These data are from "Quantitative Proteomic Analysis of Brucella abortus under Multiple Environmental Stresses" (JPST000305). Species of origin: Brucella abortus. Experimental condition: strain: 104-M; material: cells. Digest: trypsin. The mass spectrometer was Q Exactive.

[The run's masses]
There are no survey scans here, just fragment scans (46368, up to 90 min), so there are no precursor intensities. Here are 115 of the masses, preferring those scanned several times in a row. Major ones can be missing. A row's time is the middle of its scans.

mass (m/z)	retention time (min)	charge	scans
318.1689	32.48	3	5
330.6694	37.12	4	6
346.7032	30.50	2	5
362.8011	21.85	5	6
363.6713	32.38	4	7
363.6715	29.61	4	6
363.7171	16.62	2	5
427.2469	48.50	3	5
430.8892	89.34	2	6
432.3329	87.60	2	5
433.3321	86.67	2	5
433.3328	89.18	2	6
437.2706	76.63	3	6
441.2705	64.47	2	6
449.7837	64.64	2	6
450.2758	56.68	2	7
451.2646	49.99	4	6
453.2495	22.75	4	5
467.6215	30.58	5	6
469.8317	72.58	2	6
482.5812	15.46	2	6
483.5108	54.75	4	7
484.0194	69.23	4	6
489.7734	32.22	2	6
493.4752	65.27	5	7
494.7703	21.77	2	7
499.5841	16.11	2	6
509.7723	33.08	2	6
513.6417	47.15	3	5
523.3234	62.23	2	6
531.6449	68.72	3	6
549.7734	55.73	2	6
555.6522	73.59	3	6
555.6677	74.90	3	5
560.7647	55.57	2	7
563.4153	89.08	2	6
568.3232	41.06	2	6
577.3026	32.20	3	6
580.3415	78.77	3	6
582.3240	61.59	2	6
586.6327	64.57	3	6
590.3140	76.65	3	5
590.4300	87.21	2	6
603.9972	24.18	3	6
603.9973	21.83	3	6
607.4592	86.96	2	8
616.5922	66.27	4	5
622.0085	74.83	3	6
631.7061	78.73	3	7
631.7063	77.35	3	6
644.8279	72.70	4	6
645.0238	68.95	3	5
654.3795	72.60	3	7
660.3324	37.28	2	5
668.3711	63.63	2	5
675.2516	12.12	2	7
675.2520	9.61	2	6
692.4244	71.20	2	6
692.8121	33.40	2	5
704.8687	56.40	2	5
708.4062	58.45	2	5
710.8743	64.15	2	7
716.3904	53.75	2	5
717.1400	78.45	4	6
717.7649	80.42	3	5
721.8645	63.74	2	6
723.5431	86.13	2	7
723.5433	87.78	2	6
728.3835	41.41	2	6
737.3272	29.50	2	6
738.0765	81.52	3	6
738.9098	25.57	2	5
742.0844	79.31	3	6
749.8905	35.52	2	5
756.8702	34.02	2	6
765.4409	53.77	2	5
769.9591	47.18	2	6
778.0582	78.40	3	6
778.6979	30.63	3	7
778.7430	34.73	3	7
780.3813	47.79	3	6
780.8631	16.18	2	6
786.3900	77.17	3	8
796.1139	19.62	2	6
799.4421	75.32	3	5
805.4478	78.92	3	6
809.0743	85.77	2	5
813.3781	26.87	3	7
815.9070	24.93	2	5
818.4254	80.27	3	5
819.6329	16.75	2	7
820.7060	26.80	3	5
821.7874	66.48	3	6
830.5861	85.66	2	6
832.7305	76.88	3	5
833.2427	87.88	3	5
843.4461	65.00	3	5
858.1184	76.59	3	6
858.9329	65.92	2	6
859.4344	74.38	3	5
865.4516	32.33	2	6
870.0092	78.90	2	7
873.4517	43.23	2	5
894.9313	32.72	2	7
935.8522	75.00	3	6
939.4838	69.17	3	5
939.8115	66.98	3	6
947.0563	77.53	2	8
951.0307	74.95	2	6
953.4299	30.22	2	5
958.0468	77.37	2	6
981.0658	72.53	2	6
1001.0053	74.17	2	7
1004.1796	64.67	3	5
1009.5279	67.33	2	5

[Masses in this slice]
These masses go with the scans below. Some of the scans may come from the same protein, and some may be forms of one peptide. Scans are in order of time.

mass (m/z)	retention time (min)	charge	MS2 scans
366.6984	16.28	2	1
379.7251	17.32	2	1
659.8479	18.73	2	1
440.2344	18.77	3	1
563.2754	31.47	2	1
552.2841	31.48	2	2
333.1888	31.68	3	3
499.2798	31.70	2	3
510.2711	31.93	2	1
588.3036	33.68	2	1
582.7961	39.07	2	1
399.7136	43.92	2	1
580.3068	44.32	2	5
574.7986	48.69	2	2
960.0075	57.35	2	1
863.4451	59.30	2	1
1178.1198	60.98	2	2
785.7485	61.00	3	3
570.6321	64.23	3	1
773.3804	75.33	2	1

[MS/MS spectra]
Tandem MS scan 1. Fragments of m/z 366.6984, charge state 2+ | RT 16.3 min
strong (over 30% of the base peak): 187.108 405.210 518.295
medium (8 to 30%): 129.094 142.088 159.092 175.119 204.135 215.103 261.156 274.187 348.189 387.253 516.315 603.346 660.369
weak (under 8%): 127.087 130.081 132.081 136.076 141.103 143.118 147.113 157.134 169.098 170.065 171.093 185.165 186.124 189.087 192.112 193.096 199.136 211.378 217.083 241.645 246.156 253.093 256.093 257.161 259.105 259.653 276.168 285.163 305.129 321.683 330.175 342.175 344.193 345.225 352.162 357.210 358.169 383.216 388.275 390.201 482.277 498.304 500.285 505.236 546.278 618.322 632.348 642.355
Candidates, best first:
1) DVIGSGGK (firm, 99%)
Protein: Polyribonucleotide nucleotidyltransferase (pnp, Q57A96)
Annotated peaks:
- a2, 187.108
- y6, 518.295
- y5, 405.210
- y4, 348.189
- b2, 215.103
- y3, 261.156
- y2, 204.135
- y1, 147.113
- y6-18, 500.285
- y2-18, 186.124
- GSGG internal, 259.105
- y6(2+), 259.653
- y4-18, 330.175

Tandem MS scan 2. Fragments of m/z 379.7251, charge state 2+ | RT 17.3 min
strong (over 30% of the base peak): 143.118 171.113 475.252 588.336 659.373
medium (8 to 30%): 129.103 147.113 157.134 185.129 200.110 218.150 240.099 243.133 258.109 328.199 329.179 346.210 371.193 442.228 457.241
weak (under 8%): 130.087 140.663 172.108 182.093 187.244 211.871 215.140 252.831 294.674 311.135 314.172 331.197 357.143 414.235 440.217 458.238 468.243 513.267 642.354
Candidates, best first:
1) VALEQAK (firm, 99%)
Protein: Polyribonucleotide nucleotidyltransferase (pnp, Q57A96)
Annotated peaks:
- y6, 659.373
- y5, 588.336
- a2, 143.118
- y4, 475.252
- b2, 171.113
- y3-17, 329.179
- y3, 346.210
- y2, 218.150
- y4-18, 457.241
- y3-18, 328.199
- LEQ internal, 371.193
- AL-28 internal, 157.134
- AL internal, 185.129
- y1-18, 129.103
- EQ-18 internal, 240.099
- ALEQ internal, 442.228
- EQ internal, 258.109
- LE internal, 243.133
- y1, 147.113
- LE-28 internal, 215.140
- y1-17, 130.087
- ALE internal, 314.172
- y5(2+), 294.674

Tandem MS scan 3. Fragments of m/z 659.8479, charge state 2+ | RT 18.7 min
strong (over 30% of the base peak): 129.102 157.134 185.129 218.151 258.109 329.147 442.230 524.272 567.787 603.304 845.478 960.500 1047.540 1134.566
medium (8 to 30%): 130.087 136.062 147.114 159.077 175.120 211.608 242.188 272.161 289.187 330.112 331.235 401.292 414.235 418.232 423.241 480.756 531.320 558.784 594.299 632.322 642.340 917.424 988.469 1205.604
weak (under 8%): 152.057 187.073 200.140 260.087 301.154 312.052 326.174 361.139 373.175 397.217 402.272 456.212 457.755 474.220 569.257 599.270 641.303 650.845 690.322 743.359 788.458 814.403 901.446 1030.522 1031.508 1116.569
Candidates, best first:
1) IASSN(+0.98)GKEIEAAK (firm, 99%)
Protein: Polyribonucleotide nucleotidyltransferase (pnp, Q57A96)
Annotated peaks:
- y11(2+), 567.787
- y1-18, 129.102
- y2, 218.151
- y11, 1134.566
- b2, 185.129
- y9, 960.500
- a2, 157.134
- y12(2+), 603.304
- y8, 845.478
- y10, 1047.540
- y10(2+), 524.272
- b9-18(2+), 442.230
- y9(2+), 480.756
- y1, 147.114
- y3, 289.187
- y12, 1205.604
- y5, 531.320
- y12-18(2+), 594.299
- y8(2+), 423.241
- y1-17, 130.087
- y6-18, 642.340
- b3, 272.161
- y4, 418.232
- AS internal, 159.077
- y11-18(2+), 558.784
- y8-18(2+), 414.235
- y11-18, 1116.569
- precursor-18(2+), 650.845
- ASSN(+0.98) internal, 361.139
- b5, 474.220
- y7, 788.458
- N(+0.98)GK internal, 301.154
- y2-18, 200.140
- SN(+0.98)G internal, 260.087
- b10, 1030.522
- b5-18, 456.212

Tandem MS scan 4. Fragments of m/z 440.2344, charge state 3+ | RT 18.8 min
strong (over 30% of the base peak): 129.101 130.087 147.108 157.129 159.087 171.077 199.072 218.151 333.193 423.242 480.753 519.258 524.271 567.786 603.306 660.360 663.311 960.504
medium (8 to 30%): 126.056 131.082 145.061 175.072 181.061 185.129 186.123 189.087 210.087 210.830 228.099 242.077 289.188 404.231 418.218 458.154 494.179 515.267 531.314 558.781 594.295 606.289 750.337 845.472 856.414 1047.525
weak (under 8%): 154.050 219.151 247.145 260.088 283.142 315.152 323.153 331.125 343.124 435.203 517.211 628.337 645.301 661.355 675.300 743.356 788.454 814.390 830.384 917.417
Same neutral mass as scan 3, at another charge and at about the same time. Recurring here: that scan's y8, y8(2+), y9, y9(2+), y10, y10(2+), y11(2+) and y12(2+).
Candidates, best first:
1) IASSN(+0.98)GKEIEAAK (firm, 99%)
Protein: Polyribonucleotide nucleotidyltransferase (pnp, Q57A96)
Annotated peaks:
- y1-17, 130.087
- y9(2+), 480.753
- y9, 960.504
- y10(2+), 524.271
- y8(2+), 423.242
- y11(2+), 567.786
- y6, 660.360
- y12(2+), 603.306
- y2, 218.151
- b2, 185.129
- y8, 845.472
- y3, 289.188
- y5, 531.314
- y10-18(2+), 515.267
- y11-18(2+), 558.781
- y10, 1047.525
- SN(+0.98)G-18 internal, 242.077
- y12-18(2+), 594.295
- SN(+0.98)G internal, 260.088
- y7, 788.454

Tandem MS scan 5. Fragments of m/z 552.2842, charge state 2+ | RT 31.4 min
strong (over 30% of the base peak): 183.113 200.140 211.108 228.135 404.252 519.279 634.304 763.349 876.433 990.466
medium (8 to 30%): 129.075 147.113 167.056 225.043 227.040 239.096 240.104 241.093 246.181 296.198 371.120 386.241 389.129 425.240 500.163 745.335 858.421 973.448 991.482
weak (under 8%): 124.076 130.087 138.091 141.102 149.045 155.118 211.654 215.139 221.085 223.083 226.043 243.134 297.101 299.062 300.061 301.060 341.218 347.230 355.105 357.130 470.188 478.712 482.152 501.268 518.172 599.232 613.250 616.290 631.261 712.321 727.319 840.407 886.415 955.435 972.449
Candidates, best first:
1) INIEDDGTVK (firm, 99%)
Protein: Polyribonucleotide nucleotidyltransferase (pnp, Q57A96)
Annotated peaks:
- b2, 228.135
- y8, 876.433
- y7, 763.349
- y6, 634.304
- y4, 404.252
- a2, 200.140
- b2-17, 211.108
- y5, 519.279
- y9-17, 973.448
- y7-18, 745.335
- y2, 246.181
- y1, 147.113
- y4-18, 386.241
- y8-18, 858.421
- DDGT internal, 389.129
- y6-18, 616.290
- IE-28 internal, 215.139
- y3, 347.230
- y1-17, 130.087
- y5-18, 501.268
- b3, 341.218
- IE internal, 243.134

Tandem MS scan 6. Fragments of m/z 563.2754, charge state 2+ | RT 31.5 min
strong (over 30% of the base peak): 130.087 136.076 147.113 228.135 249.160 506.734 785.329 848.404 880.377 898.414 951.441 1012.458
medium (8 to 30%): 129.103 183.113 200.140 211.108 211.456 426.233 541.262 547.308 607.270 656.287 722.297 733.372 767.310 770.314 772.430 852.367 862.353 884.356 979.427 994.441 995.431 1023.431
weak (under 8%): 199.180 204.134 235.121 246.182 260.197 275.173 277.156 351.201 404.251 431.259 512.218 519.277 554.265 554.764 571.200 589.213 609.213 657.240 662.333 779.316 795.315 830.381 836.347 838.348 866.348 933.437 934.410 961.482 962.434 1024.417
Compared with scan 5, the neutral mass is about 21.98 Da heavier. Recurring here: that scan's b2, y1, y2, y4 and y5. Shifted by that mass: scan 5's y6 to 656.287, y7 to 785.329, y8 to 898.414.
Candidates, best first:
1) INIEDDGTVK and a sodium ion in place of a proton (+21.982 Da), position not fixed by the fragments (good, 90%)
Protein: Polyribonucleotide nucleotidyltransferase (pnp, Q57A96)
Annotated peaks:
- y9, 1012.458
- y8, 898.414
- b2, 228.135
- a9, 951.441
- y1, 147.113
- y7, 785.329
- y1-17, 130.087
- y9(2+), 506.734
- y1-18, 129.103
- a2, 200.140
- b6, 722.297
- y9-17, 995.431
- b9, 979.427
- b8-18, 862.353
- y6, 656.287
- b2-17, 211.108
- b5, 607.270
- y9-18, 994.441
- y4, 404.251
- precursor-17(2+), 554.764
- precursor-18(2+), 554.265
- b7, 779.316
- y2, 246.182
- y5, 519.277

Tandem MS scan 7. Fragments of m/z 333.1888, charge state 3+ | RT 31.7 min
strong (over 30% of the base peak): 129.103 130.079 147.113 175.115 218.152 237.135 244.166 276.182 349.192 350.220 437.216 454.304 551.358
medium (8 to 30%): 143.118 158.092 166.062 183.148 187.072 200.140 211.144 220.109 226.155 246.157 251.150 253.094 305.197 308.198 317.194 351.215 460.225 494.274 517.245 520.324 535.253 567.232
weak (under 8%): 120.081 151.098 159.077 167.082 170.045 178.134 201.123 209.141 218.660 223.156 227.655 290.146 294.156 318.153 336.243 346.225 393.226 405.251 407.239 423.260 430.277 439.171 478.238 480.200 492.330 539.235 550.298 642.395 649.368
Candidates, best first:
1) VHILGEMAK (firm, 99%)
Protein: Polyribonucleotide nucleotidyltransferase (pnp, Q57A96)
Annotated peaks:
- b2, 237.135
- b3, 350.220
- y1-18, 129.103
- y1, 147.113
- y2, 218.152
- y3, 349.192
- y5, 535.253
- y4-18, 460.225
- y5-18, 517.245
- y2-18, 200.140
- b5, 520.324
- y4, 478.238
- a5, 492.330
- a2, 209.141
- b6, 649.368
- y2-17, 201.123
Likely interfering peptide: DHWAGLAAR, charge 3, m/z 332.84; its peaks: y2 246.157, b2 253.094, y3 317.194, y4 430.277, b3 439.171, b5 567.232

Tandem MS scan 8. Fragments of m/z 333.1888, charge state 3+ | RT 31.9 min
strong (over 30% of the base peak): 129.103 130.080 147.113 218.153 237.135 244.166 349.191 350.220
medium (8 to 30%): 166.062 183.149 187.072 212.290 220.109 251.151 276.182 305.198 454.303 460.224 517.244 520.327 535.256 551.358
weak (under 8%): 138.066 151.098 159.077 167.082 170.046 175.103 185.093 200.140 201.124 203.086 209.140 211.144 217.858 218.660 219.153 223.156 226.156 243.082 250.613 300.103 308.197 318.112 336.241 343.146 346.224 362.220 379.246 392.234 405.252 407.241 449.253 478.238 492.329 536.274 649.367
The same precursor as scan 7 and at about the same time. Shared peaks include scan 7's b3, b5, b6, y1, y2, y3, y4 and y5.
Candidates, best first:
1) VHILGEMAK (firm, 99%)
Protein: Polyribonucleotide nucleotidyltransferase (pnp, Q57A96)
Annotated peaks:
- b2, 237.135
- b3, 350.220
- y2, 218.153
- y1, 147.113
- y1-18, 129.103
- y3, 349.191
- y5, 535.256
- y4-18, 460.224
- y5-18, 517.244
- b5, 520.327
- GE internal, 187.072
- HI internal, 251.151
- y2-18, 200.140
- HI-28 internal, 223.156
- a5, 492.329
- y2-17, 201.124
- GE-28 internal, 159.077
- a2, 209.140
- GEM internal, 318.112
- GEM-18 internal, 300.103
- y4, 478.238
- b6, 649.367
- MA internal, 203.086

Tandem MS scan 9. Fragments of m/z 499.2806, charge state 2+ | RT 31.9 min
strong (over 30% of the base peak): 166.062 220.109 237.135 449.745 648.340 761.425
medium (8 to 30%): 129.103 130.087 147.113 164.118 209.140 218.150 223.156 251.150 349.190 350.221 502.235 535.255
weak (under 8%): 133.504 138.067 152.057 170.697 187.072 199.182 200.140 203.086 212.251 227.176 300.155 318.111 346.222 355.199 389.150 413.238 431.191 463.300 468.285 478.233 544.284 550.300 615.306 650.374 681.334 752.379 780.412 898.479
Same neutral mass as scan 7, at another charge and at about the same time. The peaks in common include that scan's b2, b3, y1, y2, y3, y4 and y5.
Candidates, best first:
1) VHILGEMAK (firm, 99%)
Protein: Polyribonucleotide nucleotidyltransferase (pnp, Q57A96)
Annotated peaks:
- b2, 237.135
- y7, 761.425
- y6, 648.340
- y8(2+), 449.745
- b3, 350.221
- y5, 535.255
- a2, 209.140
- HI-28 internal, 223.156
- y2, 218.150
- y3, 349.190
- y1, 147.113
- y1-18, 129.103
- HI internal, 251.150
- y1-17, 130.087
- GEMA internal, 389.150
- LGE internal, 300.155
- GEM internal, 318.111
- ILGE internal, 413.238
- y2-18, 200.140
- y4, 478.233
- IL-28 internal, 199.182
- GE internal, 187.072
- b7, 780.412
- MA internal, 203.086
- IL internal, 227.176
- y8, 898.479
- b4, 463.300

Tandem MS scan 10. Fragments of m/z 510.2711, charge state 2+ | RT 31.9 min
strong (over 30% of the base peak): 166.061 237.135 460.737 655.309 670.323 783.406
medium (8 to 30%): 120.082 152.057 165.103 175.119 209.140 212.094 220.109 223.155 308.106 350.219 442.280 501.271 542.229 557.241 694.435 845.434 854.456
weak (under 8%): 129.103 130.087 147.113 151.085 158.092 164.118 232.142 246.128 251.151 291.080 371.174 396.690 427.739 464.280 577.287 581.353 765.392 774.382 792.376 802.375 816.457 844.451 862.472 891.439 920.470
Against scan 9, this peptide measures about 21.98 Da heavier. Shared peaks include scan 9's b2, b3 and y1. Shifted by that mass, divided by the ion's charge: that scan's y5 to 557.241, y6 to 670.323, y7 to 783.406, y8 to 920.470, y8(2+) to 460.737.
Candidates, best first:
1) VHILGEMAK with a sodium ion in place of a proton (+21.982 Da); the site is not settled (good, 90%)
Protein: Polyribonucleotide nucleotidyltransferase (pnp, Q57A96)
Annotated peaks:
- y7, 783.406
- b2, 237.135
- y8(2+), 460.737
- y6, 670.323
- a2, 209.140
- b3, 350.219
- HI-28 internal, 223.155
- y5, 557.241
- precursor-18(2+), 501.271
- y7-18, 765.392
- HI internal, 251.151
- y1, 147.113
- y1-17, 130.087
- y1-18, 129.103
- y8, 920.470

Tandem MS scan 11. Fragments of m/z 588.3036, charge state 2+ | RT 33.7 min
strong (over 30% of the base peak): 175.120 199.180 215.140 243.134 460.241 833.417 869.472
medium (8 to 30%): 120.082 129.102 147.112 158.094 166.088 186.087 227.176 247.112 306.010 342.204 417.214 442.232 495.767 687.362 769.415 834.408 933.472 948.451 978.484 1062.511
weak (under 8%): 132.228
Candidates, best first:
1) IEVM(+15.99)NIPTDK (firm, 99%)
Protein: Polyribonucleotide nucleotidyltransferase (pnp, Q57A96)
Annotated peaks:
- y4, 460.241
- a2, 215.140
- b2, 243.134
- y8-64, 869.472
- y8, 933.472
- y7, 834.408
- y1-18, 129.102
- y9, 1062.511
- y1, 147.112
- y4-18, 442.232
- b3, 342.204
- VM(+15.99) internal, 247.112
- y6, 687.362

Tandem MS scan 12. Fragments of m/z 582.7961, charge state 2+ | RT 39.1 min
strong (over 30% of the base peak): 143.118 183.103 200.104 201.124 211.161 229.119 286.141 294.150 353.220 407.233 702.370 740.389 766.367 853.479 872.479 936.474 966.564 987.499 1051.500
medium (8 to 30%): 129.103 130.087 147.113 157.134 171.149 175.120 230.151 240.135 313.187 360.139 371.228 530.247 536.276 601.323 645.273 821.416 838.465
Candidates, best first:
1) IDGITEEIM(+15.99)K (firm, 99%)
Protein: Polyribonucleotide nucleotidyltransferase (pnp, Q57A96)
Annotated peaks:
- y6, 766.367
- b3, 286.141
- y6-64, 702.370
- b2, 229.119
- y8-64, 872.479
- y2, 294.150
- y8, 936.474
- y9-64, 987.499
- y9, 1051.500
- a2, 201.124
- y3, 407.233
- TEE internal, 360.139
- y2-64, 230.151
- y1, 147.113
- y4, 536.276
- y1-18, 129.103
- y1-17, 130.087
- y5-64, 601.323

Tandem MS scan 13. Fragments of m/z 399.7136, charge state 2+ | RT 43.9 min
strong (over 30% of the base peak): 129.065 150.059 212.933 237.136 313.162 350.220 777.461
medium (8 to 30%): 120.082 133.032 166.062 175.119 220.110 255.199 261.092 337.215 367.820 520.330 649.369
Relative to scan 7, the neutral mass is about 199.13 Da lighter. Recurring here: that scan's b2, b3, b5 and b6. Moved by the same mass: scan 7's y3 to 150.059 (y1 here).
Candidates, best first:
1) VHILGEM (good, 95%)
Protein: Polyribonucleotide nucleotidyltransferase (pnp, Q57A96)
Annotated peaks:
- b2, 237.136
- y1, 150.059
- b3, 350.220
- b6, 649.369
- b5, 520.330
- y2-18, 261.092

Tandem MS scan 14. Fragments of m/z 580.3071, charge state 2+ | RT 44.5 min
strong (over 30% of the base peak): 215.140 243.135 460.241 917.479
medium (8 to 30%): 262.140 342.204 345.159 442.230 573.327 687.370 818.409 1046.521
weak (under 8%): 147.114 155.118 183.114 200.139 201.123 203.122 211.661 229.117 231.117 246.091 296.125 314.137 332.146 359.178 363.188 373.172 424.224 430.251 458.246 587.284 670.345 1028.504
Relative to scan 11, this peptide measures about 15.99 Da lighter. The peaks in common include scan 11's b2, b3, y1, y4 and y6. Shifted by that mass: scan 11's y7 to 818.409, y8 to 917.479, y9 to 1046.521.
Candidates, best first:
1) IEVMNIPTDK (firm, 99%)
Protein: Polyribonucleotide nucleotidyltransferase (pnp, Q57A96)
Annotated peaks:
- y4, 460.241
- b2, 243.135
- a2, 215.140
- y8, 917.479
- y7, 818.409
- y6, 687.370
- y4-18, 442.230
- VMN internal, 345.159
- y9, 1046.521
- b3, 342.204
- y5, 573.327
- y2, 262.140
- MN internal, 246.091
- VM-28 internal, 203.122
- PTD internal, 314.137
- MNI internal, 359.178
- y3, 363.188
- b5, 587.284
- VMNI internal, 458.246
- y9-18, 1028.504
- y6-17, 670.345
- EV-28 internal, 201.123
- VM internal, 231.117
- PTD-18 internal, 296.125
- y1, 147.114
- EV internal, 229.117

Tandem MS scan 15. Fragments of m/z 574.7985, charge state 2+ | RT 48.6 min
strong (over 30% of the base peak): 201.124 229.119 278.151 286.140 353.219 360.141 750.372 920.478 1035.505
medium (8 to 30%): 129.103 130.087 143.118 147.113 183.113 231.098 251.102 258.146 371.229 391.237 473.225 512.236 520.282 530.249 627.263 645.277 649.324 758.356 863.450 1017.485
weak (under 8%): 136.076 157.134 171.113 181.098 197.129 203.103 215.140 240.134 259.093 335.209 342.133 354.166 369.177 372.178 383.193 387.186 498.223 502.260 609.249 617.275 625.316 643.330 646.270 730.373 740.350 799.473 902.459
Compared with scan 12, this peptide measures about 16.00 Da lighter. Recurring here: scan 12's b2, b3 and y1. Shifted by that mass: that scan's y2 to 278.151, y3 to 391.237, y4 to 520.282, y6 to 750.372, y8 to 920.478.
Candidates, best first:
1) IDGITEEIMK (firm, 99%)
Protein: Polyribonucleotide nucleotidyltransferase (pnp, Q57A96)
Annotated peaks:
- y6, 750.372
- y9, 1035.505
- y8, 920.478
- b3, 286.140
- b2, 229.119
- TEE internal, 360.141
- a2, 201.124
- y2, 278.151
- y4, 520.282
- y1, 147.113
- ITEE internal, 473.225
- y5, 649.324
- y3, 391.237
- TE internal, 231.098
- GI-28 internal, 143.118
- y1-18, 129.103
- b7, 758.356
- y9-18, 1017.485
- a3, 258.146
- y7, 863.450
- y1-17, 130.087
- EE internal, 259.093
- EEI internal, 372.178
- TE-28 internal, 203.103
- b7-18, 740.350
- GI internal, 171.113
- IT internal, 215.140
- IT-18 internal, 197.129
- y8-18, 902.459
- TEE-18 internal, 342.133
- EEI-18 internal, 354.166
- DGIT internal, 387.186

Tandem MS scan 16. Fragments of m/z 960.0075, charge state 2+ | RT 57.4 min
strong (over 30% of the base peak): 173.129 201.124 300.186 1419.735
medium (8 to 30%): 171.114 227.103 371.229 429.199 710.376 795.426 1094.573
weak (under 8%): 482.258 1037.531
Candidates, best first:
1) SIVAEPEVGEIYEGTVVK (good, 90%)
Protein: Polyribonucleotide nucleotidyltransferase (pnp, Q57A96)
Annotated peaks:
- y13, 1419.735
- b2, 201.124
- a2, 173.129
- y10, 1094.573
- y13(2+), 710.376
- VA internal, 171.114
- b4, 371.229
- EP internal, 227.103
- y7, 795.426
- b5-18, 482.258

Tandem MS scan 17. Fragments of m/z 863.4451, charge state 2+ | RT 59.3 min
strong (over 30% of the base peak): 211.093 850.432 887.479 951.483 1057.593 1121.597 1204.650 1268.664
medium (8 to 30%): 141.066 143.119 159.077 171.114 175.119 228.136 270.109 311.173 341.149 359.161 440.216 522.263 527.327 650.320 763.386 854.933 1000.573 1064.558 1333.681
Candidates, best first:
1) VAGTEFGITSLQM(+15.99)DIK (firm, 99%)
Protein: Polyribonucleotide nucleotidyltransferase (pnp, Q57A96)
Annotated peaks:
- y8, 951.483
- y10, 1121.597
- y10-64, 1057.593
- y11, 1268.664
- y7, 850.432
- y5, 650.320
- b2, 171.114
- b5-18, 440.216
- a2, 143.119
- precursor-17(2+), 854.933
- y9, 1064.558
- b3, 228.136
- y9-64, 1000.573
- GT-18 internal, 141.066
- b4-18, 311.173
- y4, 522.263
- GT internal, 159.077

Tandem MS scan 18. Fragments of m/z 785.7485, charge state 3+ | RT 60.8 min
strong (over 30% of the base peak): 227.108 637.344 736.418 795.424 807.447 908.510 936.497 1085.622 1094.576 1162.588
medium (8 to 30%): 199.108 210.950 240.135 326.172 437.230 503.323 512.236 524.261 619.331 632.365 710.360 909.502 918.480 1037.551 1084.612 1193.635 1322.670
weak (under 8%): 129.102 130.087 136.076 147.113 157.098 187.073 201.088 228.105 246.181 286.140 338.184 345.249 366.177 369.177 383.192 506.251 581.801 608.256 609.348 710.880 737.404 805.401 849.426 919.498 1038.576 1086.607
Relative to scan 16, the neutral mass is about 436.22 Da heavier. Recurring here: scan 16's y7, y10 and y13(2+). Moved by the same mass: that scan's b2 to 637.344 (b5 here), b4 to 807.447 (b7 here).
Candidates, best first:
1) WIHSIVAEPEVGEIYEGTVVK (firm, 99%)
Protein: Polyribonucleotide nucleotidyltransferase (pnp, Q57A96)
Annotated peaks:
- y10, 1094.576
- b8, 936.497
- y7, 795.424
- y8, 908.510
- b6, 736.418
- b7, 807.447
- b5, 637.344
- b10, 1162.588
- y6, 632.365
- y5, 503.323
- b5-18, 619.331
- y11, 1193.635
- b3, 437.230
- y9, 1037.551
- b8-18, 918.480
- PEVGE internal, 512.236
- b4, 524.261
- PEV internal, 326.172
- y12, 1322.670
- y13(2+), 710.360
- y1, 147.113
- GE internal, 187.073
- b10(2+), 581.801
- y2, 246.181
- immonium Y, 136.076
- EVG internal, 286.140
- AE internal, 201.088
- a5, 609.348
- IHS internal, 338.184
- y3, 345.249
- VG internal, 157.098
- b4-18, 506.251
- PEVG internal, 383.192
- y1-17, 130.087
- y1-18, 129.102

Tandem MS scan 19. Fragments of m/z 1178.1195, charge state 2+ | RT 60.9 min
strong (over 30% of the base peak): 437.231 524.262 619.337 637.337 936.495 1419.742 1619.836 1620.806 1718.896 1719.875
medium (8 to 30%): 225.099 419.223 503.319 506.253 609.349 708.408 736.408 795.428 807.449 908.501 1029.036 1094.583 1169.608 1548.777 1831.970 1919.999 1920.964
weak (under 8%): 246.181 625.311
The same neutral mass as scan 18, at another charge and at about the same time. The peaks in common include scan 18's b6, b7, b8, y2, y5, y7, y8 and y10.
Candidates, best first:
1) WIHSIVAEPEVGEIYEGTVVK (firm, 99%)
Protein: Polyribonucleotide nucleotidyltransferase (pnp, Q57A96)
Annotated peaks:
- y13, 1419.742
- b3, 437.231
- b5-18, 619.337
- y15, 1619.836
- b5, 637.337
- y16, 1718.896
- b8, 936.495
- b4, 524.262
- b6, 736.408
- y14, 1548.777
- b7, 807.449
- HS internal, 225.099
- y7, 795.428
- y8, 908.501
- y5, 503.319
- b4-18, 506.253
- a5, 609.349
- y17, 1831.970
- y10, 1094.583
- precursor-17(2+), 1169.608
- b3-18, 419.223
- y2, 246.181

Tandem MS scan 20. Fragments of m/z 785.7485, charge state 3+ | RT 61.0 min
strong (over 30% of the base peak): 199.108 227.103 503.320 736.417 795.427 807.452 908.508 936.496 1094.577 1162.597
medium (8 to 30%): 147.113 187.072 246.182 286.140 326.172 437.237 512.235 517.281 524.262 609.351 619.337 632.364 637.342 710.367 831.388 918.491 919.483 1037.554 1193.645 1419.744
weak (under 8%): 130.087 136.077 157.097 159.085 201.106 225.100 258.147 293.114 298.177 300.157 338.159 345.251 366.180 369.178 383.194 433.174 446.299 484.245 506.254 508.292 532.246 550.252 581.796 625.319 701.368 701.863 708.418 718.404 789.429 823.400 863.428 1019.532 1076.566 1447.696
The same precursor as scan 18 and at about the same time. Shared peaks include that scan's y5, y6, y7, y8, y9, y10, y11 and y13(2+).
Candidates, best first:
1) WIHSIVAEPEVGEIYEGTVVK (firm, 99%)
Protein: Polyribonucleotide nucleotidyltransferase (pnp, Q57A96)
Annotated peaks:
- y10, 1094.577
- y7, 795.427
- b8, 936.496
- EP internal, 227.103
- y8, 908.508
- b6, 736.417
- b7, 807.452
- b10, 1162.597
- y5, 503.320
- EP-28 internal, 199.108
- b5, 637.342
- y11, 1193.645
- b5-18, 619.337
- y6, 632.364
- y9, 1037.554
- PEV internal, 326.172
- b4, 524.262
- PEVGE internal, 512.235
- y2, 246.182
- y13(2+), 710.367
- y1, 147.113
- EVG internal, 286.140
- b8-18, 918.491
- b9(2+), 517.281
- GE internal, 187.072
- a5, 609.351
- y13, 1419.744
- YE internal, 293.114
- VAE internal, 300.157
- y3, 345.251
- y10-18, 1076.566
- y4, 446.299
- b4-18, 506.254
- PEVG internal, 383.194
- y13-17(2+), 701.863
- b6-18, 718.404
- b10(2+), 581.796
- y1-17, 130.087
- HS internal, 225.100
- PEVGEI internal, 625.319
- immonium Y, 136.077
- GTV internal, 258.147
- y13-18(2+), 701.368
- a6, 708.418
- VG internal, 157.097

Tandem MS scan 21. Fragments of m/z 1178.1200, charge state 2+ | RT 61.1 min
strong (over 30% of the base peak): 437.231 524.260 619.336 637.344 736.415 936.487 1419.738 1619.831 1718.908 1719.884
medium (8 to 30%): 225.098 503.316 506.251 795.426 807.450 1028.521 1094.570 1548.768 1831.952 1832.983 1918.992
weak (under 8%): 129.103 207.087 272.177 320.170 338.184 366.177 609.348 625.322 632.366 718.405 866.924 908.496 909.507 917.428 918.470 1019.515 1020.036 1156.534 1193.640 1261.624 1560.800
Same precursor as scan 19 and at about the same time. Shared peaks include that scan's y7, y8, y10, y13, y14, y15, y16 and y17.
Candidates, best first:
1) WIHSIVAEPEVGEIYEGTVVK (firm, 99%)
Protein: Polyribonucleotide nucleotidyltransferase (pnp, Q57A96)
Annotated peaks:
- y13, 1419.738
- b3, 437.231
- y15, 1619.831
- b5-18, 619.336
- b5, 637.344
- y16, 1718.908
- b8, 936.487
- b4, 524.260
- b6, 736.415
- b7, 807.450
- y14, 1548.768
- b4-18, 506.251
- y10, 1094.570
- y7, 795.426
- y18, 1918.992
- y17, 1831.952
- y5, 503.316
- HS internal, 225.098
- y19(2+), 1028.521
- a2, 272.177
- y6, 632.366
- y11, 1193.640
- b8-18, 918.470
- a5, 609.348
- b14, 1560.800
- y8, 908.496
- y19-18(2+), 1019.515
- HS-18 internal, 207.087
- b6-18, 718.405
- PEVGEI internal, 625.322
- IHS internal, 338.184
- y19-17(2+), 1020.036
- IHS-18 internal, 320.170
- y1-18, 129.103

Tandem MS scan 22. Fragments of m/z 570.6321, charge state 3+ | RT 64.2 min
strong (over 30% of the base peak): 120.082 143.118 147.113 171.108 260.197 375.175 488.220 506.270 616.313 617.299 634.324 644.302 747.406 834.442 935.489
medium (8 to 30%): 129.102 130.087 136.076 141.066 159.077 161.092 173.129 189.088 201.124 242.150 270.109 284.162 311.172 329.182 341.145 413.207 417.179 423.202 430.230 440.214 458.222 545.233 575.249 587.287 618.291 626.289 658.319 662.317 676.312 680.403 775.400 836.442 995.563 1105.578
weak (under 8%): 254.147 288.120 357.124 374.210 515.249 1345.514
Against scan 17, the neutral mass is about 16.00 Da lighter. Shifted by that mass: scan 17's y4 to 506.270, y5 to 634.324, y7 to 834.442, y8 to 935.489.
Candidates, best first:
1) VAGTEFGITSLQMDIK (firm, 99%)
Protein: Polyribonucleotide nucleotidyltransferase (pnp, Q57A96)
Annotated peaks:
- y8, 935.489
- y7, 834.442
- y5, 634.324
- y2, 260.197
- a2, 143.118
- y6, 747.406
- y5-17, 617.299
- b7-18, 644.302
- y4, 506.270
- immonium F, 120.082
- y1, 147.113
- y5-18, 616.313
- LQMD internal, 488.220
- SL-28 internal, 173.129
- SL internal, 201.124
- y1-18, 129.102
- b4, 329.182
- b7, 662.317
- GTE-18 internal, 270.109
- LQ internal, 242.150
- y1-17, 130.087
- a5, 430.230
- TS-28 internal, 161.092
- GT-18 internal, 141.066
- GT internal, 159.077
- b8, 775.400
- b5, 458.222
- b4-18, 311.172
- b5-18, 440.214
- b6-18, 587.287
- TS internal, 189.088
- GTE internal, 288.120
- y6(2+), 374.210

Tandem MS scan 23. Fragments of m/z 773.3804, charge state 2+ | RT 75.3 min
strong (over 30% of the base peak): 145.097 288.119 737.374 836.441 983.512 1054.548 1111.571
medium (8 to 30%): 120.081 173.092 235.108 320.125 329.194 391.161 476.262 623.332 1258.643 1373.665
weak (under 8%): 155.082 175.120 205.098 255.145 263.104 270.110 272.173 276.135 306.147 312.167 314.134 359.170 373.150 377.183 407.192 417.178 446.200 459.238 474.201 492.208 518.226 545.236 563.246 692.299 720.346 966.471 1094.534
Candidates, best first:
1) TADFGAFVNFFGPR (firm, 99%)
Protein: Polyribonucleotide nucleotidyltransferase (pnp, Q57A96)
Annotated peaks:
- y10, 1111.571
- y8, 983.512
- b3, 288.119
- y7, 836.441
- y6, 737.374
- y9, 1054.548
- a2, 145.097
- y11, 1258.643
- b2, 173.092
- y12, 1373.665
- DF-28 internal, 235.108
- immonium F, 120.081
- DFG internal, 320.125
- y4, 476.262
- y3, 329.194
- y5, 623.332
- ADFG internal, 391.161
- FGA internal, 276.135
- y3-17, 312.167
- FG internal, 205.098
- b5-18, 474.201
- b6-18, 545.236
- b3-18, 270.110
- DF internal, 263.104
- y2, 272.173
- y6-17, 720.346
- y2-17, 255.145
- y1, 175.120
- b6, 563.246
- b5, 492.208
- b4-18, 417.178
- y10-17, 1094.534
- y4-17, 459.238
- b2-18, 155.082
- b7-18, 692.299

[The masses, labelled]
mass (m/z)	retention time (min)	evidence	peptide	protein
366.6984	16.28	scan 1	DVIGSGGK	pnp
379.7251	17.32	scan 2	VALEQAK	pnp
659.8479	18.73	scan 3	IASSN(+0.98)GKEIEAAK	pnp
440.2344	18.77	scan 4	IASSN(+0.98)GKEIEAAK	pnp
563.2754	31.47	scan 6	INIEDDGTVK and a sodium ion in place of a proton (+21.982 Da), position not fixed by the fragments	pnp
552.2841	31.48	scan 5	INIEDDGTVK	pnp
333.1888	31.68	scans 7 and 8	VHILGEMAK	pnp
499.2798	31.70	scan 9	VHILGEMAK	pnp
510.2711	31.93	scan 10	VHILGEMAK and a sodium ion in place of a proton (+21.982 Da), position not fixed by the fragments	pnp
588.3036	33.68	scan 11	IEVM(+15.99)NIPTDK	pnp
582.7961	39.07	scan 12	IDGITEEIM(+15.99)K	pnp
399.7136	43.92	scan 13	VHILGEM	pnp
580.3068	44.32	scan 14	IEVMNIPTDK	pnp
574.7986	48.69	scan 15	IDGITEEIMK	pnp
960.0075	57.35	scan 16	SIVAEPEVGEIYEGTVVK	pnp
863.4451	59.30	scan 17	VAGTEFGITSLQM(+15.99)DIK	pnp
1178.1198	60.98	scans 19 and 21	WIHSIVAEPEVGEIYEGTVVK	pnp
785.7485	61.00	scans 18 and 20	WIHSIVAEPEVGEIYEGTVVK	pnp
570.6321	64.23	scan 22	VAGTEFGITSLQMDIK	pnp
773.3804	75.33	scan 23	TADFGAFVNFFGPR	pnp

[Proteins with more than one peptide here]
- Scans 1, 2, 3, 4, 5, 6, 7, 8, 9, 10, 11, 12, 13, 14, 15, 16, 17, 18, 19, 20, 21, 22 and 23: 12 peptides of Polyribonucleotide nucleotidyltransferase (pnp, Q57A96). These scans cover residues 497-529, 533-541, 557-566, 569-576, 589-611 and 613-647 of its 714 residues.